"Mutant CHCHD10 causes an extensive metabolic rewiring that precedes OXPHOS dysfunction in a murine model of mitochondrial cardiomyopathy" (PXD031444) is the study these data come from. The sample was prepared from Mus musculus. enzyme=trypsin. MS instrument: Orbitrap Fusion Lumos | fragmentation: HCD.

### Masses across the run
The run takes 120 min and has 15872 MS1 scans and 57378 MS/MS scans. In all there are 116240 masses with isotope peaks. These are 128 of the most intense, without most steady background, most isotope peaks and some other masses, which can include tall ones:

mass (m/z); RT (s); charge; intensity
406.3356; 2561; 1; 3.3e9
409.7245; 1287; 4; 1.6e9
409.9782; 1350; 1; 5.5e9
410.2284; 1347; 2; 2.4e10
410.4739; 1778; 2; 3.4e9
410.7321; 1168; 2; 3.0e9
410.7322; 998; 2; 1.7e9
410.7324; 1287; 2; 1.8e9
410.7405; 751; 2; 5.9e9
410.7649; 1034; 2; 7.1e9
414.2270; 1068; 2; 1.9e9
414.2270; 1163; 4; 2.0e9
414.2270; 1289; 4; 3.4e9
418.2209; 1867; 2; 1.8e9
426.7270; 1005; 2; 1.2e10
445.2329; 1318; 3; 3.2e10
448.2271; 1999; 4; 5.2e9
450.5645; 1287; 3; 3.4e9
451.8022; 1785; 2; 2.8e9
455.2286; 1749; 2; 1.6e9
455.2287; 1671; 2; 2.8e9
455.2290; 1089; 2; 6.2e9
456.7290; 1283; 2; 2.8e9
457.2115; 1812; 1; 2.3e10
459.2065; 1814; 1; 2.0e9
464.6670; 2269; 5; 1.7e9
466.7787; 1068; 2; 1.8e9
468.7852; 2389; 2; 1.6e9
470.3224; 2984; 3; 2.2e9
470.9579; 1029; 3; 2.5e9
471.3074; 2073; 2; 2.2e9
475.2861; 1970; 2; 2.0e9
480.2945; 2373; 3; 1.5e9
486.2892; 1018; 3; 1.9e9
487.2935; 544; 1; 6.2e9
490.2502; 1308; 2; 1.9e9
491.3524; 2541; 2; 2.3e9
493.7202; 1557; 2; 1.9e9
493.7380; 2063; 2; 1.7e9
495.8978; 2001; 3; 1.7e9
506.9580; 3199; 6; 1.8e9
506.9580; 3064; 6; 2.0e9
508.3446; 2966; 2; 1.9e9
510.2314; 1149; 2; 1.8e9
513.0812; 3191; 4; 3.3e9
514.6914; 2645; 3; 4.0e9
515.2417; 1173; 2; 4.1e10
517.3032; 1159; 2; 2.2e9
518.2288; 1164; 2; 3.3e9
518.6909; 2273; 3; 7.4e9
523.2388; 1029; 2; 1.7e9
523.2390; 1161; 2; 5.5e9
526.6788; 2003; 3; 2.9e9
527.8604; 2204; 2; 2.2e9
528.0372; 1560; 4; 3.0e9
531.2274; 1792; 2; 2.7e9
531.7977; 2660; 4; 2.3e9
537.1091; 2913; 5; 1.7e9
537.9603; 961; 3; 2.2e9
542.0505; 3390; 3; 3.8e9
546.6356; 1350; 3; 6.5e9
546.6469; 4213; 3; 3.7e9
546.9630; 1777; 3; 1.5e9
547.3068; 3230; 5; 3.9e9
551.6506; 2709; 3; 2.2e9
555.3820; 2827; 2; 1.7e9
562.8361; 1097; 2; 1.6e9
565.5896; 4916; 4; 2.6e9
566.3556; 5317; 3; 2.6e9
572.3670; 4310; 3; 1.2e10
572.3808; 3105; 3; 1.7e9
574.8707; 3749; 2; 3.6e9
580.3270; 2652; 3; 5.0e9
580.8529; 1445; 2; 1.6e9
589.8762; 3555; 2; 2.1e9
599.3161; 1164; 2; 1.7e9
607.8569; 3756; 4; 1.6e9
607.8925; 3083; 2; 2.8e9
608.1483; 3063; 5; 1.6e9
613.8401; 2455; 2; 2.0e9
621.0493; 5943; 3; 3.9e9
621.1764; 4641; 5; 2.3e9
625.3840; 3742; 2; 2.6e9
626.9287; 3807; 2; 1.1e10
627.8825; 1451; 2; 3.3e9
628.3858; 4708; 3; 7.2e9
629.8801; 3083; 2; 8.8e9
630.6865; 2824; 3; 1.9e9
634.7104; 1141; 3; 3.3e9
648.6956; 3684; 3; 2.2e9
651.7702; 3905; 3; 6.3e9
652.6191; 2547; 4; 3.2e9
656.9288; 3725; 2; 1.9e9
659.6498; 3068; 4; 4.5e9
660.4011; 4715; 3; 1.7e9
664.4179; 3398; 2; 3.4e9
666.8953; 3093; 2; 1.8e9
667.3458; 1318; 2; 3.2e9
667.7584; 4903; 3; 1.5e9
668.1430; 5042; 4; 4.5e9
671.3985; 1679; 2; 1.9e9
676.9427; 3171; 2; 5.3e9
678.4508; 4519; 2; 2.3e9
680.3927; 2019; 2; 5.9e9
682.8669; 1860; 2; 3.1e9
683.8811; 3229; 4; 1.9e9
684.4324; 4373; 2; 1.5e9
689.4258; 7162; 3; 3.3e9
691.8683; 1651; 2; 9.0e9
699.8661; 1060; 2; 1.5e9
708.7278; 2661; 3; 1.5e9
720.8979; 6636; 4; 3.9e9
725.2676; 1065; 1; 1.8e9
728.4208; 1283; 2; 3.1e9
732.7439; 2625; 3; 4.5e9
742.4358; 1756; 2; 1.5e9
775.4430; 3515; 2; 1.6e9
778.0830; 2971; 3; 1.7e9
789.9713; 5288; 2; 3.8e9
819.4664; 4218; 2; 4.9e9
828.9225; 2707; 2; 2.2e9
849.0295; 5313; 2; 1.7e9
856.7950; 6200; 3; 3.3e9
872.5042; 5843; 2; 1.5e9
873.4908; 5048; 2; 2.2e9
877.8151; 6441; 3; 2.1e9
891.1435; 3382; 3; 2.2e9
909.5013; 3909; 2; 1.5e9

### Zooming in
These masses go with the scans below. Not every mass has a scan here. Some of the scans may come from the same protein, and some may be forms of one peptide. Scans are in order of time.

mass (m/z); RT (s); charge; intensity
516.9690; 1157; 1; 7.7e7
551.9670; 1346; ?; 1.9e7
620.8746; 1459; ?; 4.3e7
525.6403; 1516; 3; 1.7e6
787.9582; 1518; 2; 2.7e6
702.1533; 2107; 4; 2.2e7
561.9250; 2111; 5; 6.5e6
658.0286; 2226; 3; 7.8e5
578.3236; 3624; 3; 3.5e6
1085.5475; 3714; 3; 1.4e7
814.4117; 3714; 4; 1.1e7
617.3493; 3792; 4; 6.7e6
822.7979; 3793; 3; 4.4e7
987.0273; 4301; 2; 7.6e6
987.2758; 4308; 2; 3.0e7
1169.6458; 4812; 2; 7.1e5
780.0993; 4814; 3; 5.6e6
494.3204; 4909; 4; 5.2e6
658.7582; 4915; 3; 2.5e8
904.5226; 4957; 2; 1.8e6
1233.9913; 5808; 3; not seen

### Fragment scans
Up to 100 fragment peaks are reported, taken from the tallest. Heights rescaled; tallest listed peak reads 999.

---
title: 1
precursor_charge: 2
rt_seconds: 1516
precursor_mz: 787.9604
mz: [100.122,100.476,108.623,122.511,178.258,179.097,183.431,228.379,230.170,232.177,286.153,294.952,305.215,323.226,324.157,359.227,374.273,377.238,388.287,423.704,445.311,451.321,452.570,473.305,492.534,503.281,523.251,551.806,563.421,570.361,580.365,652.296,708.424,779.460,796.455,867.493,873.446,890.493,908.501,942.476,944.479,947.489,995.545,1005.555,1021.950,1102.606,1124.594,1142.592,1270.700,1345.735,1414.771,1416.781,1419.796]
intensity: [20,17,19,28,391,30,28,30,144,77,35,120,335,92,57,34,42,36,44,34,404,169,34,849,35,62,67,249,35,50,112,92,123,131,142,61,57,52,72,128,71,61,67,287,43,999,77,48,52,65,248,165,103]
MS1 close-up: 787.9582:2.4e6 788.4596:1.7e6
Sequences that fit:
1) (tmtpro)-PAPPEAQEK(tmtpro) (prob. 99%)
Peak labels: 1102.606 is y7, 473.305 is b2, 445.311 is a2, 305.215 is intact tag, 1005.555 is y6, 551.806 is y7^2+, 451.321 is y1, 796.455 is b5, 779.460 is y4, 708.424 is y3, 580.365 is y2, 652.296 is int. PPEAQE, 1124.594 is b8, 908.501 is y5, 995.545 is b7, 523.251 is int. PPEAQ, 503.281 is y6^2+, 867.493 is b6, 324.157 is int. PPE, 890.493 is y5-H2O, 570.361 is b3, 374.273 is a1

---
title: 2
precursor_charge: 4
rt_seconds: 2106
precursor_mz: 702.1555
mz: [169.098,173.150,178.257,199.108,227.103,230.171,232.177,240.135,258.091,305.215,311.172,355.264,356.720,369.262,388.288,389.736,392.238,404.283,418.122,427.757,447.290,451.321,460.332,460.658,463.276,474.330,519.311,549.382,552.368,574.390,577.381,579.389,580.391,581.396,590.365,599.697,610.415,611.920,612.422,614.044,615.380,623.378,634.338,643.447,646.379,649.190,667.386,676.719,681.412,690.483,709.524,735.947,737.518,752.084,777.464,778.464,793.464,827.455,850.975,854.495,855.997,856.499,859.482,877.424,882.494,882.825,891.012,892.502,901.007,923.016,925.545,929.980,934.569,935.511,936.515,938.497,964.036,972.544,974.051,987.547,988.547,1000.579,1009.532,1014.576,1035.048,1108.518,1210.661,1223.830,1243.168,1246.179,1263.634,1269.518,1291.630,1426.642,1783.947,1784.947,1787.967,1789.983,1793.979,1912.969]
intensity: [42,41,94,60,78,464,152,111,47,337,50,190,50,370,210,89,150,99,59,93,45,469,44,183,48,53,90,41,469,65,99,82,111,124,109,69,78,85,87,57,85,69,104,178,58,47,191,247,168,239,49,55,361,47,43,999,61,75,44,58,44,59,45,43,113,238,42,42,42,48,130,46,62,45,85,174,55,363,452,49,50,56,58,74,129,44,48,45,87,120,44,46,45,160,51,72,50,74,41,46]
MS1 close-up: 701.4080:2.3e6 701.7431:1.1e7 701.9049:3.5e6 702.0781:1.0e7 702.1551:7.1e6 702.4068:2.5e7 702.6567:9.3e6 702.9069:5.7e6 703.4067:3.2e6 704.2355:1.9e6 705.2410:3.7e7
Sequences that fit:
1) (tmtpro)-K(tmtpro)PLK(tmtpro)PC(cam)C(cam)AC(cam)PETK(tmtpro) (prob. 99%)
Peak labels: 778.464 is y4, 451.321 is y1, 552.368 is y2, 369.262 is b1^2+, 737.518 is b1, 305.215 is intact tag, 676.719 is b9^3+, 690.483 is b4^2+, 460.658 is b4^3+, 643.447 is int. PLK(tmtpro), 938.497 is y5, 681.412 is y3, 1426.642 is y9, 925.545 is b8-H2O^2+, 1035.048 is y12^2+, 389.736 is y4^2+, 1014.576 is b9^2+, 599.697 is b7^3+, 623.378 is b8^3+, 418.122 is int. PC(cam)C(cam), 1009.532 is y6, 474.330 is b3^2+, 709.524 is a1, 752.084 is b11^3+, 649.190 is int. PC(cam)C(cam)AC(cam), 929.980 is y10^2+

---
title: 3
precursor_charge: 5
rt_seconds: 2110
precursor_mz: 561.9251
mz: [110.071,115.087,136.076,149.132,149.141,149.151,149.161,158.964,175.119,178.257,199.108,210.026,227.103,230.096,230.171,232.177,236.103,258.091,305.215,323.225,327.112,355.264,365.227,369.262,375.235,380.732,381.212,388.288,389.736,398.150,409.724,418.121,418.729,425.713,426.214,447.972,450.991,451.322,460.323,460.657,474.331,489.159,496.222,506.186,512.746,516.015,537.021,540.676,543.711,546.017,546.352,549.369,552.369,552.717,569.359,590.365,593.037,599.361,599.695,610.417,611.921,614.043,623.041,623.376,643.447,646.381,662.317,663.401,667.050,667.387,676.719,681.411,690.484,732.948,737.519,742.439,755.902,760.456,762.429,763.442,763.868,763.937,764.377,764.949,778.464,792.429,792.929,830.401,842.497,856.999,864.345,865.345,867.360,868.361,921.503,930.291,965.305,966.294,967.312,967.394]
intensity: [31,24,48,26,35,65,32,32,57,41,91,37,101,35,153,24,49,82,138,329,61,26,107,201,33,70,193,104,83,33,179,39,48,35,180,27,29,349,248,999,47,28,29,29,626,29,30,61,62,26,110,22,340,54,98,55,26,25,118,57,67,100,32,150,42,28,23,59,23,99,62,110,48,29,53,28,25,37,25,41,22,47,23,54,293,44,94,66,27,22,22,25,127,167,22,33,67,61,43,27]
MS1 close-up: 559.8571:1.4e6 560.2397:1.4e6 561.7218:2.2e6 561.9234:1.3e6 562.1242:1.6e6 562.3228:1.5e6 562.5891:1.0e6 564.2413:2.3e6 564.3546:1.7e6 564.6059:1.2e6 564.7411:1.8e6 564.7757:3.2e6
Same neutral mass as scan 2, at another charge and at about the same time. Recurring here: scan 2's b7^3+, b8^3+, b9^3+, y1, y2, y3, y4 and y4^2+.
Sequences that fit:
1) (tmtpro)-K(tmtpro)PLK(tmtpro)PC(cam)C(cam)AC(cam)PETK(tmtpro) (prob. 99%)
Peak labels: 460.657 is b4^3+, 451.322 is y1, 552.369 is y2, 778.464 is y4, 369.262 is b1^2+, 623.376 is b8^3+, 305.215 is intact tag, 599.695 is b7^3+, 681.411 is y3, 546.352 is b6^3+, 389.736 is y4^2+, 380.732 is y4-H2O^2+, 676.719 is b9^3+, 663.401 is y3-H2O, 737.519 is b1, 690.484 is b4^2+, 474.331 is b3^2+, 643.447 is int. PLK(tmtpro), 418.121 is int. PC(cam)C(cam), 760.456 is y4-H2O, 489.159 is int. PC(cam)C(cam)A

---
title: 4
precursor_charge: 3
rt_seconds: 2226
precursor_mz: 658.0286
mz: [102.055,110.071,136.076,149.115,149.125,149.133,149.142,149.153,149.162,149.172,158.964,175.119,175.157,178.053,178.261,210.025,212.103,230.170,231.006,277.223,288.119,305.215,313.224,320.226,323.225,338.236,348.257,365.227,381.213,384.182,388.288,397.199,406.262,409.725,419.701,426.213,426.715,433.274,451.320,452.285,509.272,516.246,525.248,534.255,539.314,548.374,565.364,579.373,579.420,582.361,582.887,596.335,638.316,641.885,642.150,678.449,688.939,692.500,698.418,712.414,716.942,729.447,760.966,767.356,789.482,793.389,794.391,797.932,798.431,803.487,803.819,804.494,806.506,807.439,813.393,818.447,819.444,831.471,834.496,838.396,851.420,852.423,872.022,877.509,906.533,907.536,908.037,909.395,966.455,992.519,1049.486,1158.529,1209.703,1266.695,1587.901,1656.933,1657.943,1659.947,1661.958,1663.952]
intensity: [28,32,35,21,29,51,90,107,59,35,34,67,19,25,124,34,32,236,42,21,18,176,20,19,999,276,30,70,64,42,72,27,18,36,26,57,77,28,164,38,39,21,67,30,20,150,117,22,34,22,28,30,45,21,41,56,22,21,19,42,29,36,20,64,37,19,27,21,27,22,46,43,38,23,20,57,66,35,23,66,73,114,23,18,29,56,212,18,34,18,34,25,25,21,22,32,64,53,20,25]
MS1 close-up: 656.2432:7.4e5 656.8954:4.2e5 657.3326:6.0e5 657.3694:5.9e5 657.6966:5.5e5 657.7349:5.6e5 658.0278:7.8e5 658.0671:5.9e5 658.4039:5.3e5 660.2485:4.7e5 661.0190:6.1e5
Sequences that fit:
1) (tmtpro)-GM(ox)EEAQTVQLNK(tmtpro) (prob. 90%)
Peak labels: 305.215 is intact tag, 451.320 is y1, 565.364 is y2, 838.396 is b5, 767.356 is b4, 678.449 is y3, 638.316 is b3, 509.272 is b2, 806.506 is y4, 789.482 is y4-NH3, 1049.486 is b7-H2O, 966.455 is b6, 102.055 is immonium E

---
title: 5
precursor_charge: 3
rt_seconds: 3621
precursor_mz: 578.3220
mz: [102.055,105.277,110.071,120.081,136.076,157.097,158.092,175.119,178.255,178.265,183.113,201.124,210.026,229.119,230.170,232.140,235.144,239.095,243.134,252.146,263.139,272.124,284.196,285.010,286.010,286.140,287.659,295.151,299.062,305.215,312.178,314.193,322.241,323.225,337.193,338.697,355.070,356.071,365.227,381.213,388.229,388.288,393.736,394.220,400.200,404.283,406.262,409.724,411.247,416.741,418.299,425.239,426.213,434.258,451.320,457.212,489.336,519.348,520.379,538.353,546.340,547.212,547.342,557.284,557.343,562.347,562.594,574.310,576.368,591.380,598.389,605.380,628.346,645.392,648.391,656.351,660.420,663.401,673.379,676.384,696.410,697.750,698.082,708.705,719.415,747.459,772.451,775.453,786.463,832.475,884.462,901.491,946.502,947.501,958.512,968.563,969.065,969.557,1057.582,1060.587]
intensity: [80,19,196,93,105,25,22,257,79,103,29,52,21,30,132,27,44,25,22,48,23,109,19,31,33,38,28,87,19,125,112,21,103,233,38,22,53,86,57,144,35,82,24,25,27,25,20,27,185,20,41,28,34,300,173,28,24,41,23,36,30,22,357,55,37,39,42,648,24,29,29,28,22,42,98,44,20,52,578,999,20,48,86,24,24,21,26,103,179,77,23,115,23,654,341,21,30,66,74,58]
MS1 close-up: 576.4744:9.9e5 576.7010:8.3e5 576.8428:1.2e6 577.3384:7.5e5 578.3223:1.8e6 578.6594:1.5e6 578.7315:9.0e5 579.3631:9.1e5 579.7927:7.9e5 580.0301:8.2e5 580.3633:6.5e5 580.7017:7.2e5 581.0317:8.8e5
Sequences that fit:
1) (tmtpro)-ELEVGDIVYVHR (prob. 99%)
Peak labels: 676.384 is b3, 947.501 is b6, 574.310 is y4, 673.379 is y5, 547.342 is b2, 958.512 is y8, 434.258 is b1, 175.119 is y1, 110.071 is immonium H, 411.247 is y3, 786.463 is y6, 305.215 is intact tag, 901.491 is y7, 312.178 is y2, 272.124 is int. VGD, 136.076 is immonium Y, 775.453 is b4, 648.391 is a3, 295.151 is y2-NH3, 102.055 is immonium E, 832.475 is b5, 1057.582 is y9, 1060.587 is b7, 557.284 is y4-NH3, 201.124 is int. EV-CO, 235.144 is int. VY-CO, 656.351 is y5-NH3, 519.348 is a2, 337.193 is y5^2+, 286.140 is int. EVG, 229.119 is int. EV, 287.659 is y4^2+, 400.200 is int. YVH, 157.097 is int. VG, 394.220 is y3-NH3, 393.736 is y6^2+, 263.139 is int. VY, 884.462 is y7-NH3, 243.134 is int. LE, 158.092 is y1-NH3, 747.459 is a4, 406.262 is a1

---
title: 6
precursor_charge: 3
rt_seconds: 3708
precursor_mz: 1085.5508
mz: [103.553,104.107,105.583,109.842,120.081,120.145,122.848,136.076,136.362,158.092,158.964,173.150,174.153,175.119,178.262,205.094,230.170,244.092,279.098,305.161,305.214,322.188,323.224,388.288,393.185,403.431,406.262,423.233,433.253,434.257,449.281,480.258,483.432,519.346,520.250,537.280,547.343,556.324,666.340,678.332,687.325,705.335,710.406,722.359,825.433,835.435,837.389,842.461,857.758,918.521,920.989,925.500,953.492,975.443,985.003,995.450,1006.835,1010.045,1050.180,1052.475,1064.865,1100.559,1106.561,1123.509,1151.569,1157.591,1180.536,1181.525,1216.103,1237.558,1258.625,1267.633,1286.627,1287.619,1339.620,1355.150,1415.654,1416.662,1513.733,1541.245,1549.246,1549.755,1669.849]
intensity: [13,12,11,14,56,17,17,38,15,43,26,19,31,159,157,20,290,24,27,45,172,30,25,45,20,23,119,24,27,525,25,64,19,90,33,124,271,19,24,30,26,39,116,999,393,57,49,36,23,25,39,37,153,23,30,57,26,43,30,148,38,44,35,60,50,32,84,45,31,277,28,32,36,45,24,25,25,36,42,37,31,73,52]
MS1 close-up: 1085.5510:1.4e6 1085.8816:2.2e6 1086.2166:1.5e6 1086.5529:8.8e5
Sequences that fit:
1) (tmtpro)-EIYDQFGEEGLK(tmtpro)GGAGGTDGQGGTFR (prob. 99%)
Peak labels: 722.359 is y7, 434.257 is b1, 825.433 is b4, 1237.558 is y14, 547.343 is b2, 305.214 is intact tag, 175.119 is y1, 953.492 is b5, 1052.475 is y11, 537.280 is y5, 406.262 is a1, 710.406 is b3, 519.346 is a2, 1180.536 is y13, 480.258 is y4, 1123.509 is y12, 835.435 is y15^2+, 995.450 is y10, 120.081 is immonium F, 1669.849 is y15, 1151.569 is y21^2+, 837.389 is y8, 305.161 is y2-NH3, 1100.559 is b6, 158.092 is y1-NH3, 705.335 is y7-NH3, 136.076 is immonium Y, 925.500 is a5, 1286.627 is b8, 1416.662 is b9 13C, 520.250 is y5-NH3, 1157.591 is b7, 985.003 is y18^2+, 322.188 is y2, 1258.625 is b19-NH3^2+, 279.098 is int. YD, 1415.654 is b9, 423.233 is y3, 244.092 is int. DQ

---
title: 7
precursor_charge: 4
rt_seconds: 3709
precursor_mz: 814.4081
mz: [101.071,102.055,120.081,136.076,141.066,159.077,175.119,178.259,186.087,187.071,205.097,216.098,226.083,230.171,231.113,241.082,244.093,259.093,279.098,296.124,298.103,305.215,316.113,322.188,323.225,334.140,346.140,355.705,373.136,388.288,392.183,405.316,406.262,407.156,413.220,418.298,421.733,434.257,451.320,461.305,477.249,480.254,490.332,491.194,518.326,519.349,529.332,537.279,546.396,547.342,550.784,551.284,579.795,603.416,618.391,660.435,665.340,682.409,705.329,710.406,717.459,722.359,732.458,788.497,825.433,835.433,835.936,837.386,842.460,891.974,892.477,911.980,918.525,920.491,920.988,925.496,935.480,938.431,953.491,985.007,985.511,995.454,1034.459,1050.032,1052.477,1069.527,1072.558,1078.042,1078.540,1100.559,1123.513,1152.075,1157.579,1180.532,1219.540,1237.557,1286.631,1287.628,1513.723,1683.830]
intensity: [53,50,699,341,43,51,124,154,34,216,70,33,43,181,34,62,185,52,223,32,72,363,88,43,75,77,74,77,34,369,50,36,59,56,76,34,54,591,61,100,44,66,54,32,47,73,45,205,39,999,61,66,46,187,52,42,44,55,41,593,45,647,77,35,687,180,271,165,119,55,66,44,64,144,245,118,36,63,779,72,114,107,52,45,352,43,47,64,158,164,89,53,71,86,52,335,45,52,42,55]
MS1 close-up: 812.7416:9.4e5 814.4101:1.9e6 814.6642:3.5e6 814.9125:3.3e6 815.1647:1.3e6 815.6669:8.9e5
The same neutral mass as scan 6, at another charge and at about the same time. Recurring here: scan 6's y8, y10, y11, y12, y13, y14, y15^2+ and y18^2+.
Sequences that fit:
1) (tmtpro)-EIYDQFGEEGLK(tmtpro)GGAGGTDGQGGTFR (prob. 90%)
Peak labels: 547.342 is b2, 953.491 is b5, 120.081 is immonium F, 825.433 is b4, 722.359 is y7, 710.406 is b3, 434.257 is b1, 305.215 is intact tag, 1052.477 is y11, 136.076 is immonium Y, 1237.557 is y14, 835.936 is y15^2+ 13C, 920.988 is y17^2+ 13C, 279.098 is int. YD, 187.071 is int. GE, 537.279 is y5, 603.416 is int. GLK(tmtpro), 244.093 is int. DQ, 835.433 is y15^2+, 837.386 is y8, 1100.559 is b6, 1078.540 is y20^2+ 13C, 920.491 is y17^2+, 175.119 is y1, 925.496 is a5, 985.511 is y18^2+ 13C, 995.454 is y10, 1123.513 is y12, 316.113 is int. GEE, 1180.532 is y13, 732.458 is int. EGLK(tmtpro), 334.140 is int. FGE, 519.349 is a2, 298.103 is int. GEE-H2O, 985.007 is y18^2+, 1157.579 is b7, 205.097 is int. FG, 892.477 is y16^2+ 13C, 480.254 is y4, 1078.042 is y20^2+, 938.431 is y9, 241.082 is int. EE-H2O, 406.262 is a1, 407.156 is int. YDQ, 891.974 is y16^2+, 682.409 is a3, 490.332 is int. K(tmtpro)G, 101.071 is immonium Q, 1034.459 is y11-H2O, 1287.628 is b8 13C, 259.093 is int. EE, 1219.540 is y14-H2O, 618.391 is int. K(tmtpro)GGA, 159.077 is int. GT, 392.183 is int. IYD, 102.055 is immonium E, 1072.558 is a6, 529.332 is b2-H2O, 1286.631 is b8, 665.340 is y6, 911.980 is y17-NH3^2+, 322.188 is y2, 1069.527 is y20-NH3^2+, 141.066 is int. GT-H2O, 660.435 is int. GLK(tmtpro)G, 705.329 is y7-NH3, 546.396 is int. LK(tmtpro), 935.480 is b5-H2O, 373.136 is int. GEEG, 186.087 is int. GQ, 216.098 is int. GGT

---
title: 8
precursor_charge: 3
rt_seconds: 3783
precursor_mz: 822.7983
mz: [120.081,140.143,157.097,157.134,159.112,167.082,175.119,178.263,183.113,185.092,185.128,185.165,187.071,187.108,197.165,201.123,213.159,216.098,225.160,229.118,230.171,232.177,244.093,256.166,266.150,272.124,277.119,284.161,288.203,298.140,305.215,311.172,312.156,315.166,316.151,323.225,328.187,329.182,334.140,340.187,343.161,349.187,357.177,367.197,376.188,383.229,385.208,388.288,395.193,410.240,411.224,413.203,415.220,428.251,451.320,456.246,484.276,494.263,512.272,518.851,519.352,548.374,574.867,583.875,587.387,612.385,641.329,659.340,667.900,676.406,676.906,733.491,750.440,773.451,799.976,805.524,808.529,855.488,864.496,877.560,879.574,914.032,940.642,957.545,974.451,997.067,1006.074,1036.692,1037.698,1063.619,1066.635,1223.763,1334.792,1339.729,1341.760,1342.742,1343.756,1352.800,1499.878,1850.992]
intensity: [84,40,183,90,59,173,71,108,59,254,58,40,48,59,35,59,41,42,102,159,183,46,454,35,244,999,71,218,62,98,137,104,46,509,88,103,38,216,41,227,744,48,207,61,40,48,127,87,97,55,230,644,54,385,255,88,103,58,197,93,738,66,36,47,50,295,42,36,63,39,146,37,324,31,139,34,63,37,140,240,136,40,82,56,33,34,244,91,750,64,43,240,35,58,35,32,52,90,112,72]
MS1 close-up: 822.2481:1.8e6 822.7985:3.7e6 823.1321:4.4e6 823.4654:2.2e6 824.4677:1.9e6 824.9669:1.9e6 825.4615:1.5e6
Sequences that fit:
1) VGDAIPSVEVFEGEPGK(tmtpro)K(tmtpro) (prob. 99%)
Peak labels: 272.124 is b3, 1037.698 is y4, 343.161 is b4, 519.352 is y4^2+, 413.203 is int. PSVE, 315.166 is a4, 244.093 is int. GDA, 428.251 is a5, 750.440 is y8^2+, 612.385 is y6^2+, 451.320 is y1, 185.092 is int. PS, 266.150 is int. PSV-H2O, 1006.074 is y13^2+, 1223.763 is y6, 284.161 is int. PSV, 357.177 is int. GDAI, 512.272 is int. PSVEV, 157.097 is b2, 167.082 is int. PS-H2O, 229.118 is int. VE, 676.906 is y7^2+, 864.496 is y10^2+, 799.976 is y9^2+, 305.215 is intact tag, 1499.878 is y8, 298.140 is int. SVE-H2O, 1352.800 is y7, 157.134 is int. AI-CO, 456.246 is b5, 316.151 is int. SVE, 120.081 is immonium F, 940.642 is y3, 277.119 is int. FE, 667.900 is y7-H2O^2+, 201.123 is int. VE-CO, 187.108 is int. SV, 159.112 is int. SV-CO, 185.128 is int. AI, 957.545 is y12^2+, 415.220 is int. SVEV, 587.387 is int. PGK(tmtpro), 187.071 is int. DA, 583.875 is y5^2+, 334.140 is int. FEG, 376.188 is int. EVF, 914.032 is y11^2+, 328.187 is int. VEV, 855.488 is y10-H2O^2+, 574.867 is y5-H2O^2+, 659.340 is int. PSVEVF, 1334.792 is y7-H2O, 997.067 is y13-H2O^2+

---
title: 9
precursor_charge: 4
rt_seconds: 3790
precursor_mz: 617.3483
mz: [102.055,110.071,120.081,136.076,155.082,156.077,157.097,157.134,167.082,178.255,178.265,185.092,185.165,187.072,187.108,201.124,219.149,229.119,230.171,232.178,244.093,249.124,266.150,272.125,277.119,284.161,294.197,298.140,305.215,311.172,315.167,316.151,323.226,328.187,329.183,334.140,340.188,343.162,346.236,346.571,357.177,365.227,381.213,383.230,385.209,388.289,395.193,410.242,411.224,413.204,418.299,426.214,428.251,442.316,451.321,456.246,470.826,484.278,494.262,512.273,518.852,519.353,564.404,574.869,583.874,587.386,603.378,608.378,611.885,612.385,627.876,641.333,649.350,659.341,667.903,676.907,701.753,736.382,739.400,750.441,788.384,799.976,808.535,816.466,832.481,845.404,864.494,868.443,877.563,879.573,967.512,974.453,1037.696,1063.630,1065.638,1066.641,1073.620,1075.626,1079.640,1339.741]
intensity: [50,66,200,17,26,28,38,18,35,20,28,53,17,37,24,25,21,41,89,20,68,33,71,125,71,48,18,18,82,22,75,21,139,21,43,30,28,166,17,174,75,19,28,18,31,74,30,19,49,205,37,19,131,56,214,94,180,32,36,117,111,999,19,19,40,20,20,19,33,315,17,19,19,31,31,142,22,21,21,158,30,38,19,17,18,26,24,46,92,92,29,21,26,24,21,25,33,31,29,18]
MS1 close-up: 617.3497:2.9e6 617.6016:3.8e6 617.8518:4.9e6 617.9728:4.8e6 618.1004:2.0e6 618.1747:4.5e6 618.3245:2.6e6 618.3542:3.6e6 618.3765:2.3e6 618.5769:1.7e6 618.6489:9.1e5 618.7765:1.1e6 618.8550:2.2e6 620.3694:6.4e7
The same neutral mass as scan 8, at another charge and at about the same time. The peaks in common include scan 8's y4, y4^2+, y5^2+, y6^2+, y7^2+, y8^2+, y9^2+ and y10^2+.
Sequences that fit:
1) VGDAIPSVEVFEGEPGK(tmtpro)K(tmtpro) (prob. 99%)
Peak labels: 519.353 is y4^2+, 612.385 is y6^2+, 451.321 is y1, 413.204 is int. PSVE, 120.081 is immonium F, 470.826 is y3^2+, 346.571 is y4^3+, 343.162 is b4, 750.441 is y8^2+, 676.907 is y7^2+, 428.251 is a5, 272.125 is b3, 512.273 is int. PSVEV, 456.246 is b5, 305.215 is intact tag, 357.177 is int. GDAI, 315.167 is a4, 277.119 is int. FE, 266.150 is int. PSV-H2O, 244.093 is int. GDA, 442.316 is y2^2+, 185.092 is int. PS, 102.055 is immonium E, 284.161 is int. PSV, 868.443 is b9, 229.119 is int. VE, 583.874 is y5^2+, 157.097 is b2, 799.976 is y9^2+, 187.072 is int. DA, 167.082 is int. PS-H2O, 249.124 is int. FE-CO, 659.341 is int. PSVEVF, 667.903 is y7-H2O^2+, 334.140 is int. FEG, 967.512 is b10, 1037.696 is y4, 155.082 is int. PG, 201.124 is int. VE-CO, 187.108 is int. SV, 864.494 is y10^2+, 316.151 is int. SVE, 739.400 is b8, 328.187 is int. VEV, 587.386 is int. PGK(tmtpro), 603.378 is y6-H2O^2+, 574.869 is y5-H2O^2+, 298.140 is int. SVE-H2O

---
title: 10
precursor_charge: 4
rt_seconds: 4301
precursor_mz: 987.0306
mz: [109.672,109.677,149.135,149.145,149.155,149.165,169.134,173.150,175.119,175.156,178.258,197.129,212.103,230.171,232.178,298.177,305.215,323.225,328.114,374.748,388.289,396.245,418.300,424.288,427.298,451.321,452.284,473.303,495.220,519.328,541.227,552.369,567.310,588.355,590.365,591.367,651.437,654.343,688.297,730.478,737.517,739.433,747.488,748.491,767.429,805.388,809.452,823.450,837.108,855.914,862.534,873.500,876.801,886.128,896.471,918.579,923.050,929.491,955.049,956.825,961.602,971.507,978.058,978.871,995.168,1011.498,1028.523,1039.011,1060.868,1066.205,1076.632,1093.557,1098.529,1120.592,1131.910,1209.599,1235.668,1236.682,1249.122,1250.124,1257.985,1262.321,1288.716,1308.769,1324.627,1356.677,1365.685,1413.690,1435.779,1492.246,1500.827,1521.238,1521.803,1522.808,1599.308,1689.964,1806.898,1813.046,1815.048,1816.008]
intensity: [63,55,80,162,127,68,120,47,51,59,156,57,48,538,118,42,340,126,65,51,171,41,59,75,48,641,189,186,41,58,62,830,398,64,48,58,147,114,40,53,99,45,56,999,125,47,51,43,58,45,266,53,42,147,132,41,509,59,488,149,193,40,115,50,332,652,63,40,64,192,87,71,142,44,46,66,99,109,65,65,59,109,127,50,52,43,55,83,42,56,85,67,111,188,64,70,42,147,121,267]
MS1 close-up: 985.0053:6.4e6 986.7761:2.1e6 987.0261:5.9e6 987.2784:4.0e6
Sequences that fit:
1) (tmtpro)-FDSLEDSPEEREPLQK(tmtpro)FPDDVNPVTK(tmtpro) picked at isotope +1 (prob. 99%)
Peak labels: 748.491 is y4, 552.369 is y2, 1011.498 is b6, 451.321 is y1, 567.310 is b2, 305.215 is intact tag, 995.168 is b20^3+, 862.534 is y5, 961.602 is y6, 1066.205 is b22^3+, 452.284 is b1, 956.825 is b19^3+, 886.128 is b17^3+, 651.437 is y3, 1098.529 is b7, 896.471 is b5, 1288.716 is y9, 767.429 is b4, 169.134 is int. PV-CO, 654.343 is b3, 1076.632 is y7, 424.288 is a1, 328.114 is int. PDD, 541.227 is int. PDDVN, 837.108 is b16^3+, 197.129 is int. PV, 1492.246 is b20^2+, 730.478 is y4-H2O, 1324.627 is b9, 374.748 is y4^2+, 212.103 is int. NP, 805.388 is b11^2+, 739.433 is a4, 298.177 is int. PVT, 1435.779 is y10, 918.579 is int. PLQK(tmtpro)F, 1039.011 is b15^2+

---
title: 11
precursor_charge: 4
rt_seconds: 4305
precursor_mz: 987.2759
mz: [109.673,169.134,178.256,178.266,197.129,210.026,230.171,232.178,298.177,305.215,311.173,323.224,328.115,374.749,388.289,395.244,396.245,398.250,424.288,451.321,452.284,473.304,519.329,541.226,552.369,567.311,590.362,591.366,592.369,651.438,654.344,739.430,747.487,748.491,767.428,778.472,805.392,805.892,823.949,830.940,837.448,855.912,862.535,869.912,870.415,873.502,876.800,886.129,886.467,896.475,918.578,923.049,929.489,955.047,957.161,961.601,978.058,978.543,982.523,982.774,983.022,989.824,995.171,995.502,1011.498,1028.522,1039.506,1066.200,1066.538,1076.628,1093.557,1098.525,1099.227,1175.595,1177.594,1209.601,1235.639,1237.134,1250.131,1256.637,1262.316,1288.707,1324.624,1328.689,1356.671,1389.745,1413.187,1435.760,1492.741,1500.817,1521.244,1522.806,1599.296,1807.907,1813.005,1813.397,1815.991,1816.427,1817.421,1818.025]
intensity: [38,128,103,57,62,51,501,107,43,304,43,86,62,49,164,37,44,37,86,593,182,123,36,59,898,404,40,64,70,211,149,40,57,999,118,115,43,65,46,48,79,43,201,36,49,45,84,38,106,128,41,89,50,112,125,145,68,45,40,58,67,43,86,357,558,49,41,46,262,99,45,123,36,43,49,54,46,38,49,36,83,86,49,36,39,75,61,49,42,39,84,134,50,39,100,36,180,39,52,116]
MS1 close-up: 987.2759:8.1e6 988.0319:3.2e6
Sequences that fit:
1) (tmtpro)-FDSLEDSPEEREPLQ(deam)K(tmtpro)FPDDVNPVTK(tmtpro) picked at isotope +1 (prob. 75%)
2) (tmtpro)-FDSLEDSPEEREPLQK(tmtpro)FPDDVNPVTK(tmtpro) picked at isotope +2 (prob. 15%)
Deamidation and a 13C precursor both add about 1 Da.
Peak labels, taking the likeliest candidate: 748.491 is y4, 552.369 is y2, 451.321 is y1, 1011.498 is b6, 567.311 is b2, 995.502 is b20^3+, 305.215 is intact tag, 1066.538 is b22^3+, 651.438 is y3, 862.535 is y5, 452.284 is b1, 654.344 is b3, 961.601 is y6, 169.134 is int. PV-CO, 896.475 is b5, 957.161 is b19^3+, 1098.525 is b7, 767.428 is b4, 886.467 is b17^3+, 1076.628 is y7, 1288.707 is y9, 424.288 is a1, 983.022 is precursor-NH3^4+ 13C, 805.892 is b11^2+ 13C, 328.115 is int. PDD, 197.129 is int. PV, 541.226 is int. PDDVN, 982.774 is precursor-NH3^4+, 1599.296 is b22^2+, 374.749 is y4^2+, 1028.522 is b21^3+, 870.415 is b12^2+ 13C, 1324.624 is b9, 298.177 is int. PVT, 311.173 is int. VNP, 805.392 is b11^2+, 1492.741 is b20^2+, 1039.506 is b15^2+, 982.523 is precursor-H2O^4+, 739.430 is a4, 869.912 is b12^2+

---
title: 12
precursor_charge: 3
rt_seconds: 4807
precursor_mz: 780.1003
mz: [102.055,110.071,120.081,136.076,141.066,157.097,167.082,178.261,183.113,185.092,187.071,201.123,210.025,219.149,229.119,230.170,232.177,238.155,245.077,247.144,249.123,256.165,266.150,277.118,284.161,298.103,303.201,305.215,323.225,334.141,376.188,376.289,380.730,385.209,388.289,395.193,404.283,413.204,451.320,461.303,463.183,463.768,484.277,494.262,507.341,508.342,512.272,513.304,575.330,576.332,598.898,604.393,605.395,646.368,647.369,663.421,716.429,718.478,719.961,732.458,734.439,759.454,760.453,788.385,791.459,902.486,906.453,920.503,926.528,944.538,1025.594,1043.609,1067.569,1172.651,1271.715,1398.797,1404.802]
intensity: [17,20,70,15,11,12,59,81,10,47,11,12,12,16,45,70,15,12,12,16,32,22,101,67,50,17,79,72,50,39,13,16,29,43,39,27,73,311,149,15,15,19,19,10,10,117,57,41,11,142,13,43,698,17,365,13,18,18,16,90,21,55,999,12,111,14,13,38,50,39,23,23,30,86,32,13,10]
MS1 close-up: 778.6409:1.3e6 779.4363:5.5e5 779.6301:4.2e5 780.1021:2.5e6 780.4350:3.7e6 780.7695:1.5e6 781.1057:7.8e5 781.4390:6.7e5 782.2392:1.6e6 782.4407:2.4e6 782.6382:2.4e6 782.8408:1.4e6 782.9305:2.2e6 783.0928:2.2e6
Sequences that fit:
1) (tmtpro)-VGDAIPSVEVFEGEPGK(tmtpro) (prob. 99%)
Peak labels: 760.453 is b5, 605.395 is y3, 647.369 is b4, 413.204 is int. PSVE, 451.320 is y1, 576.332 is b3, 508.342 is y2, 791.459 is y5, 266.150 is int. PSV-H2O, 732.458 is a5, 1172.651 is b9, 303.201 is y3^2+, 404.283 is b1, 305.215 is intact tag, 120.081 is immonium F, 277.118 is int. FE, 167.082 is int. PS-H2O, 512.272 is int. PSVEV, 926.528 is b7-H2O, 284.161 is int. PSV, 185.092 is int. PS, 229.119 is int. VE, 944.538 is b7, 334.141 is int. FEG, 920.503 is y6, 249.123 is int. FE-CO, 1271.715 is b10, 1067.569 is y7, 1025.594 is b8-H2O, 1043.609 is b8, 734.439 is y4, 716.429 is y4-H2O, 102.055 is immonium E, 376.289 is a1, 219.149 is int. VF-CO, 247.144 is int. VF, 461.303 is b2, 463.183 is int. FEGE, 902.486 is y6-H2O, 376.188 is int. EVF, 157.097 is int. PS-CO, 201.123 is int. VE-CO, 187.071 is int. DA

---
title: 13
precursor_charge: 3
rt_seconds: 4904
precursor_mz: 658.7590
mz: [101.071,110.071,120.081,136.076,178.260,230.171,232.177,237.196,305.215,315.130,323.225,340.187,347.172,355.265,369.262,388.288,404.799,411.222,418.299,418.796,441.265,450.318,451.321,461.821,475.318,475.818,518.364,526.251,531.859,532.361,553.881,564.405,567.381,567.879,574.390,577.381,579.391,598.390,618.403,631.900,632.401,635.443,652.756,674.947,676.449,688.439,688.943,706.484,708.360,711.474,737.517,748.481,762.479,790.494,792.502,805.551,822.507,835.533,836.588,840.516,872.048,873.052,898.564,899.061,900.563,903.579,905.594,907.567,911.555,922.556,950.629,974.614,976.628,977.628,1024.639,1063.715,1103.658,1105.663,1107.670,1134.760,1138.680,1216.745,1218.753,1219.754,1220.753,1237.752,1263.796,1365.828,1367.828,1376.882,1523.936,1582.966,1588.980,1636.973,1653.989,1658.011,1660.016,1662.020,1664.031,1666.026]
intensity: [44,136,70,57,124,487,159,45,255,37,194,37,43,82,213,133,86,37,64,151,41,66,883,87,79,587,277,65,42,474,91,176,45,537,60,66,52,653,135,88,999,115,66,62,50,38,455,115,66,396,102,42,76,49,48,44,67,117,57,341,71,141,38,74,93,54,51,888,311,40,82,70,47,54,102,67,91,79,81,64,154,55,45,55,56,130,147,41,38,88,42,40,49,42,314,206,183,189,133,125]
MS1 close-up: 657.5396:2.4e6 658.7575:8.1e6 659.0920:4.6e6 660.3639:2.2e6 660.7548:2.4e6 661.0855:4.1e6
Sequences that fit:
1) (tmtpro)-K(tmtpro)VNLAELFK(tmtpro) (prob. 99%)
Peak labels: 632.401 is b6^2+, 451.321 is y1, 598.390 is y2, 475.818 is b3^2+, 567.879 is b5^2+, 532.361 is b4^2+, 688.943 is b7^2+, 711.474 is y3, 840.516 is y4, 911.555 is y5, 305.215 is intact tag, 369.262 is b1^2+, 1138.680 is y7, 418.796 is b2^2+, 1263.796 is b6, 1237.752 is y8, 1024.639 is y6, 737.517 is b1, 1376.882 is b7, 950.629 is b3, 762.479 is b8^2+, 120.081 is immonium F, 1063.715 is b4, 822.507 is y4-H2O, 652.756 is precursor-H2O^3+, 1134.760 is b5, 836.588 is b2, 1523.936 is b8

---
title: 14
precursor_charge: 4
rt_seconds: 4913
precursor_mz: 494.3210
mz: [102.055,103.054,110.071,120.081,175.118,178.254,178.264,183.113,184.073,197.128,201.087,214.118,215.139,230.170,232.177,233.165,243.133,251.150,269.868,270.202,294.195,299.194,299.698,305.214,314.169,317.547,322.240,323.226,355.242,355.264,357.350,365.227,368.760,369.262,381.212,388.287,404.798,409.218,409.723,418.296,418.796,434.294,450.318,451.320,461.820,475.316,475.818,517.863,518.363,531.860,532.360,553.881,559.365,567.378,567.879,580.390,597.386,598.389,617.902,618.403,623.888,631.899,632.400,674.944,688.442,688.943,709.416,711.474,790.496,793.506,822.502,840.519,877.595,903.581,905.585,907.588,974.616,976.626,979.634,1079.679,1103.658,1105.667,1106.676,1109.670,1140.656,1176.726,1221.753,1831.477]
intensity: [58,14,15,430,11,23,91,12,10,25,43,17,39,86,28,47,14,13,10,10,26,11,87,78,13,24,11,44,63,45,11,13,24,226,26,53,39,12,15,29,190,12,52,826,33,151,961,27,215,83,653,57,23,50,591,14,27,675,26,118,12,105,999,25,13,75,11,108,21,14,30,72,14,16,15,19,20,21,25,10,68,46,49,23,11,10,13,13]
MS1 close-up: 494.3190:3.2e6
The same neutral mass as scan 13, in a different charge state and at about the same time. The peaks in common include that scan's b4^2+, b5^2+, b6^2+, b7^2+, y1, y2, y3 and y4.
Sequences that fit:
1) (tmtpro)-K(tmtpro)VNLAELFK(tmtpro) (prob. 99%)
Peak labels: 632.400 is b6^2+, 475.818 is b3^2+, 451.320 is y1, 598.389 is y2, 532.360 is b4^2+, 567.879 is b5^2+, 120.081 is immonium F, 369.262 is b1^2+, 418.796 is b2^2+, 711.474 is y3, 299.698 is y2^2+, 305.214 is intact tag, 688.943 is b7^2+, 840.519 is y4, 102.055 is immonium E, 201.087 is int. AE, 215.139 is int. EL-CO, 822.502 is y4-H2O, 559.365 is b5-NH3^2+, 214.118 is int. VN, 243.133 is int. EL, 314.169 is int. LAE, 623.888 is b6-NH3^2+, 434.294 is y1-NH3

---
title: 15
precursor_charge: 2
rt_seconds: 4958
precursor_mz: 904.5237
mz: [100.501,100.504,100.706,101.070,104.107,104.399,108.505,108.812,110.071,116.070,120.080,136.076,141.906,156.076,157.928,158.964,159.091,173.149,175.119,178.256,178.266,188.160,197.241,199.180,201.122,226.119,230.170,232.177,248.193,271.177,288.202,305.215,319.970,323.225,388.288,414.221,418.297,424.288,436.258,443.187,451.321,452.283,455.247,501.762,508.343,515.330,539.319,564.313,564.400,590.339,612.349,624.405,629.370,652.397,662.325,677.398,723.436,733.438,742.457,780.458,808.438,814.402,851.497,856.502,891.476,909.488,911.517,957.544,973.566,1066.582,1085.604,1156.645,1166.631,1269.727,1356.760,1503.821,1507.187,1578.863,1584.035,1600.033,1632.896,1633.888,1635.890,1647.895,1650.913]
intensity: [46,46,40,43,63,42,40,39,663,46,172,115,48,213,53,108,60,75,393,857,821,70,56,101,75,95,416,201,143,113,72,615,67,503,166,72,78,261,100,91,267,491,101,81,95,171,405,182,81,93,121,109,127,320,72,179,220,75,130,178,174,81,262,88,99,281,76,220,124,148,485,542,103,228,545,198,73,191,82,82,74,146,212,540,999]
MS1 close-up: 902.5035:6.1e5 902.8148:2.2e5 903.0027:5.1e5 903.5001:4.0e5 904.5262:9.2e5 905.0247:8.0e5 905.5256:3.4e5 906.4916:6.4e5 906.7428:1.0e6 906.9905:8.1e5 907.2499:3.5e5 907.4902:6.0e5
Sequences that fit:
1) (tmtpro)-FSLAGATNLNGGLLR (prob. 99%)
Peak labels: 305.215 is intact tag, 1356.760 is y14, 1156.645 is y12, 452.283 is b1, 1085.604 is y11, 539.319 is b2, 175.119 is y1, 652.397 is b3, 851.497 is b6, 424.288 is a1, 1269.727 is y13, 957.544 is y9, 723.436 is b4, 1503.821 is b13-NH3, 780.458 is b5, 120.080 is immonium F, 515.330 is y5, 1066.582 is b8, 742.457 is y7, 629.370 is y6, 612.349 is y6-NH3, 271.177 is y2-NH3, 624.405 is a3, 856.502 is y8, 288.202 is y2

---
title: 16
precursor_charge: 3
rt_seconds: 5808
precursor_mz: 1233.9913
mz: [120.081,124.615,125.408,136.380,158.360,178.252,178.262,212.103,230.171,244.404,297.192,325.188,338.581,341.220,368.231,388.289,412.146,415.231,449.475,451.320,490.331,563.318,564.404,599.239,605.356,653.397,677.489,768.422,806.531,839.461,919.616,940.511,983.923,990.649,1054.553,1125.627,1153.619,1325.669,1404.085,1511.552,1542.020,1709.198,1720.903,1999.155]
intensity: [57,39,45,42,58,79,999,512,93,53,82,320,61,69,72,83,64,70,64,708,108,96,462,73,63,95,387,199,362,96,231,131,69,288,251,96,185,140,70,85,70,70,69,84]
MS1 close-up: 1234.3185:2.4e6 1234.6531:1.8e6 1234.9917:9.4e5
Sequences that fit: unidentified

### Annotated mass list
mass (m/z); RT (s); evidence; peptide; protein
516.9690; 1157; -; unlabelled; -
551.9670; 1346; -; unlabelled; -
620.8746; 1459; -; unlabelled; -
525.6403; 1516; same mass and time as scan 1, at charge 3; (tmtpro)-PAPPEAQEK(tmtpro); Cox17
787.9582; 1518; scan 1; (tmtpro)-PAPPEAQEK(tmtpro); Cox17
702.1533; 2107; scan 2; (tmtpro)-K(tmtpro)PLK(tmtpro)PC(cam)C(cam)AC(cam)PETK(tmtpro); Cox17
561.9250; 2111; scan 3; (tmtpro)-K(tmtpro)PLK(tmtpro)PC(cam)C(cam)AC(cam)PETK(tmtpro); Cox17
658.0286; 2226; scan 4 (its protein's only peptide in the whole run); (tmtpro)-GM(ox)EEAQTVQLNK(tmtpro); Vps37b (rests on one peptide)
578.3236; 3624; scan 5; (tmtpro)-ELEVGDIVYVHR; Cspg4
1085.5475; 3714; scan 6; (tmtpro)-EIYDQFGEEGLK(tmtpro)GGAGGTDGQGGTFR; Dnajb4
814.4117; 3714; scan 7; (tmtpro)-EIYDQFGEEGLK(tmtpro)GGAGGTDGQGGTFR; Dnajb4
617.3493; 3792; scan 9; VGDAIPSVEVFEGEPGK(tmtpro)K(tmtpro); Prdx5
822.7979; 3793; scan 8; VGDAIPSVEVFEGEPGK(tmtpro)K(tmtpro); Prdx5
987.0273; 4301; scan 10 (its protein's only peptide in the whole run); (tmtpro)-FDSLEDSPEEREPLQK(tmtpro)FPDDVNPVTK(tmtpro) picked at isotope +1; Sdhaf4 (rests on one peptide)
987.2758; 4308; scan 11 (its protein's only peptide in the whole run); (tmtpro)-FDSLEDSPEEREPLQ(deam)K(tmtpro)FPDDVNPVTK(tmtpro) picked at isotope +1 (uncertain); Sdhaf4 (rests on one peptide)
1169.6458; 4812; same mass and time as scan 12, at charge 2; (tmtpro)-VGDAIPSVEVFEGEPGK(tmtpro); Prdx5
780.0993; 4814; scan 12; (tmtpro)-VGDAIPSVEVFEGEPGK(tmtpro); Prdx5
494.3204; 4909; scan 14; (tmtpro)-K(tmtpro)VNLAELFK(tmtpro); Prdx5
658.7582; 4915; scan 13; (tmtpro)-K(tmtpro)VNLAELFK(tmtpro); Prdx5
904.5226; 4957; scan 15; (tmtpro)-FSLAGATNLNGGLLR; Itih1
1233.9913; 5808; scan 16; unlabelled; -

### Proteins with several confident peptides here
- Scans 1, 2 and 3: 2 peptides of Cytochrome c oxidase copper chaperone (Cox17, P56394). These scans cover residues 9-30 of its 63 residues.
- Scans 8, 9, 12, 13 and 14: 3 peptides of Peroxiredoxin-5, mitochondrial (Prdx5, P99029). These scans cover residues 54-79 of its 210 residues.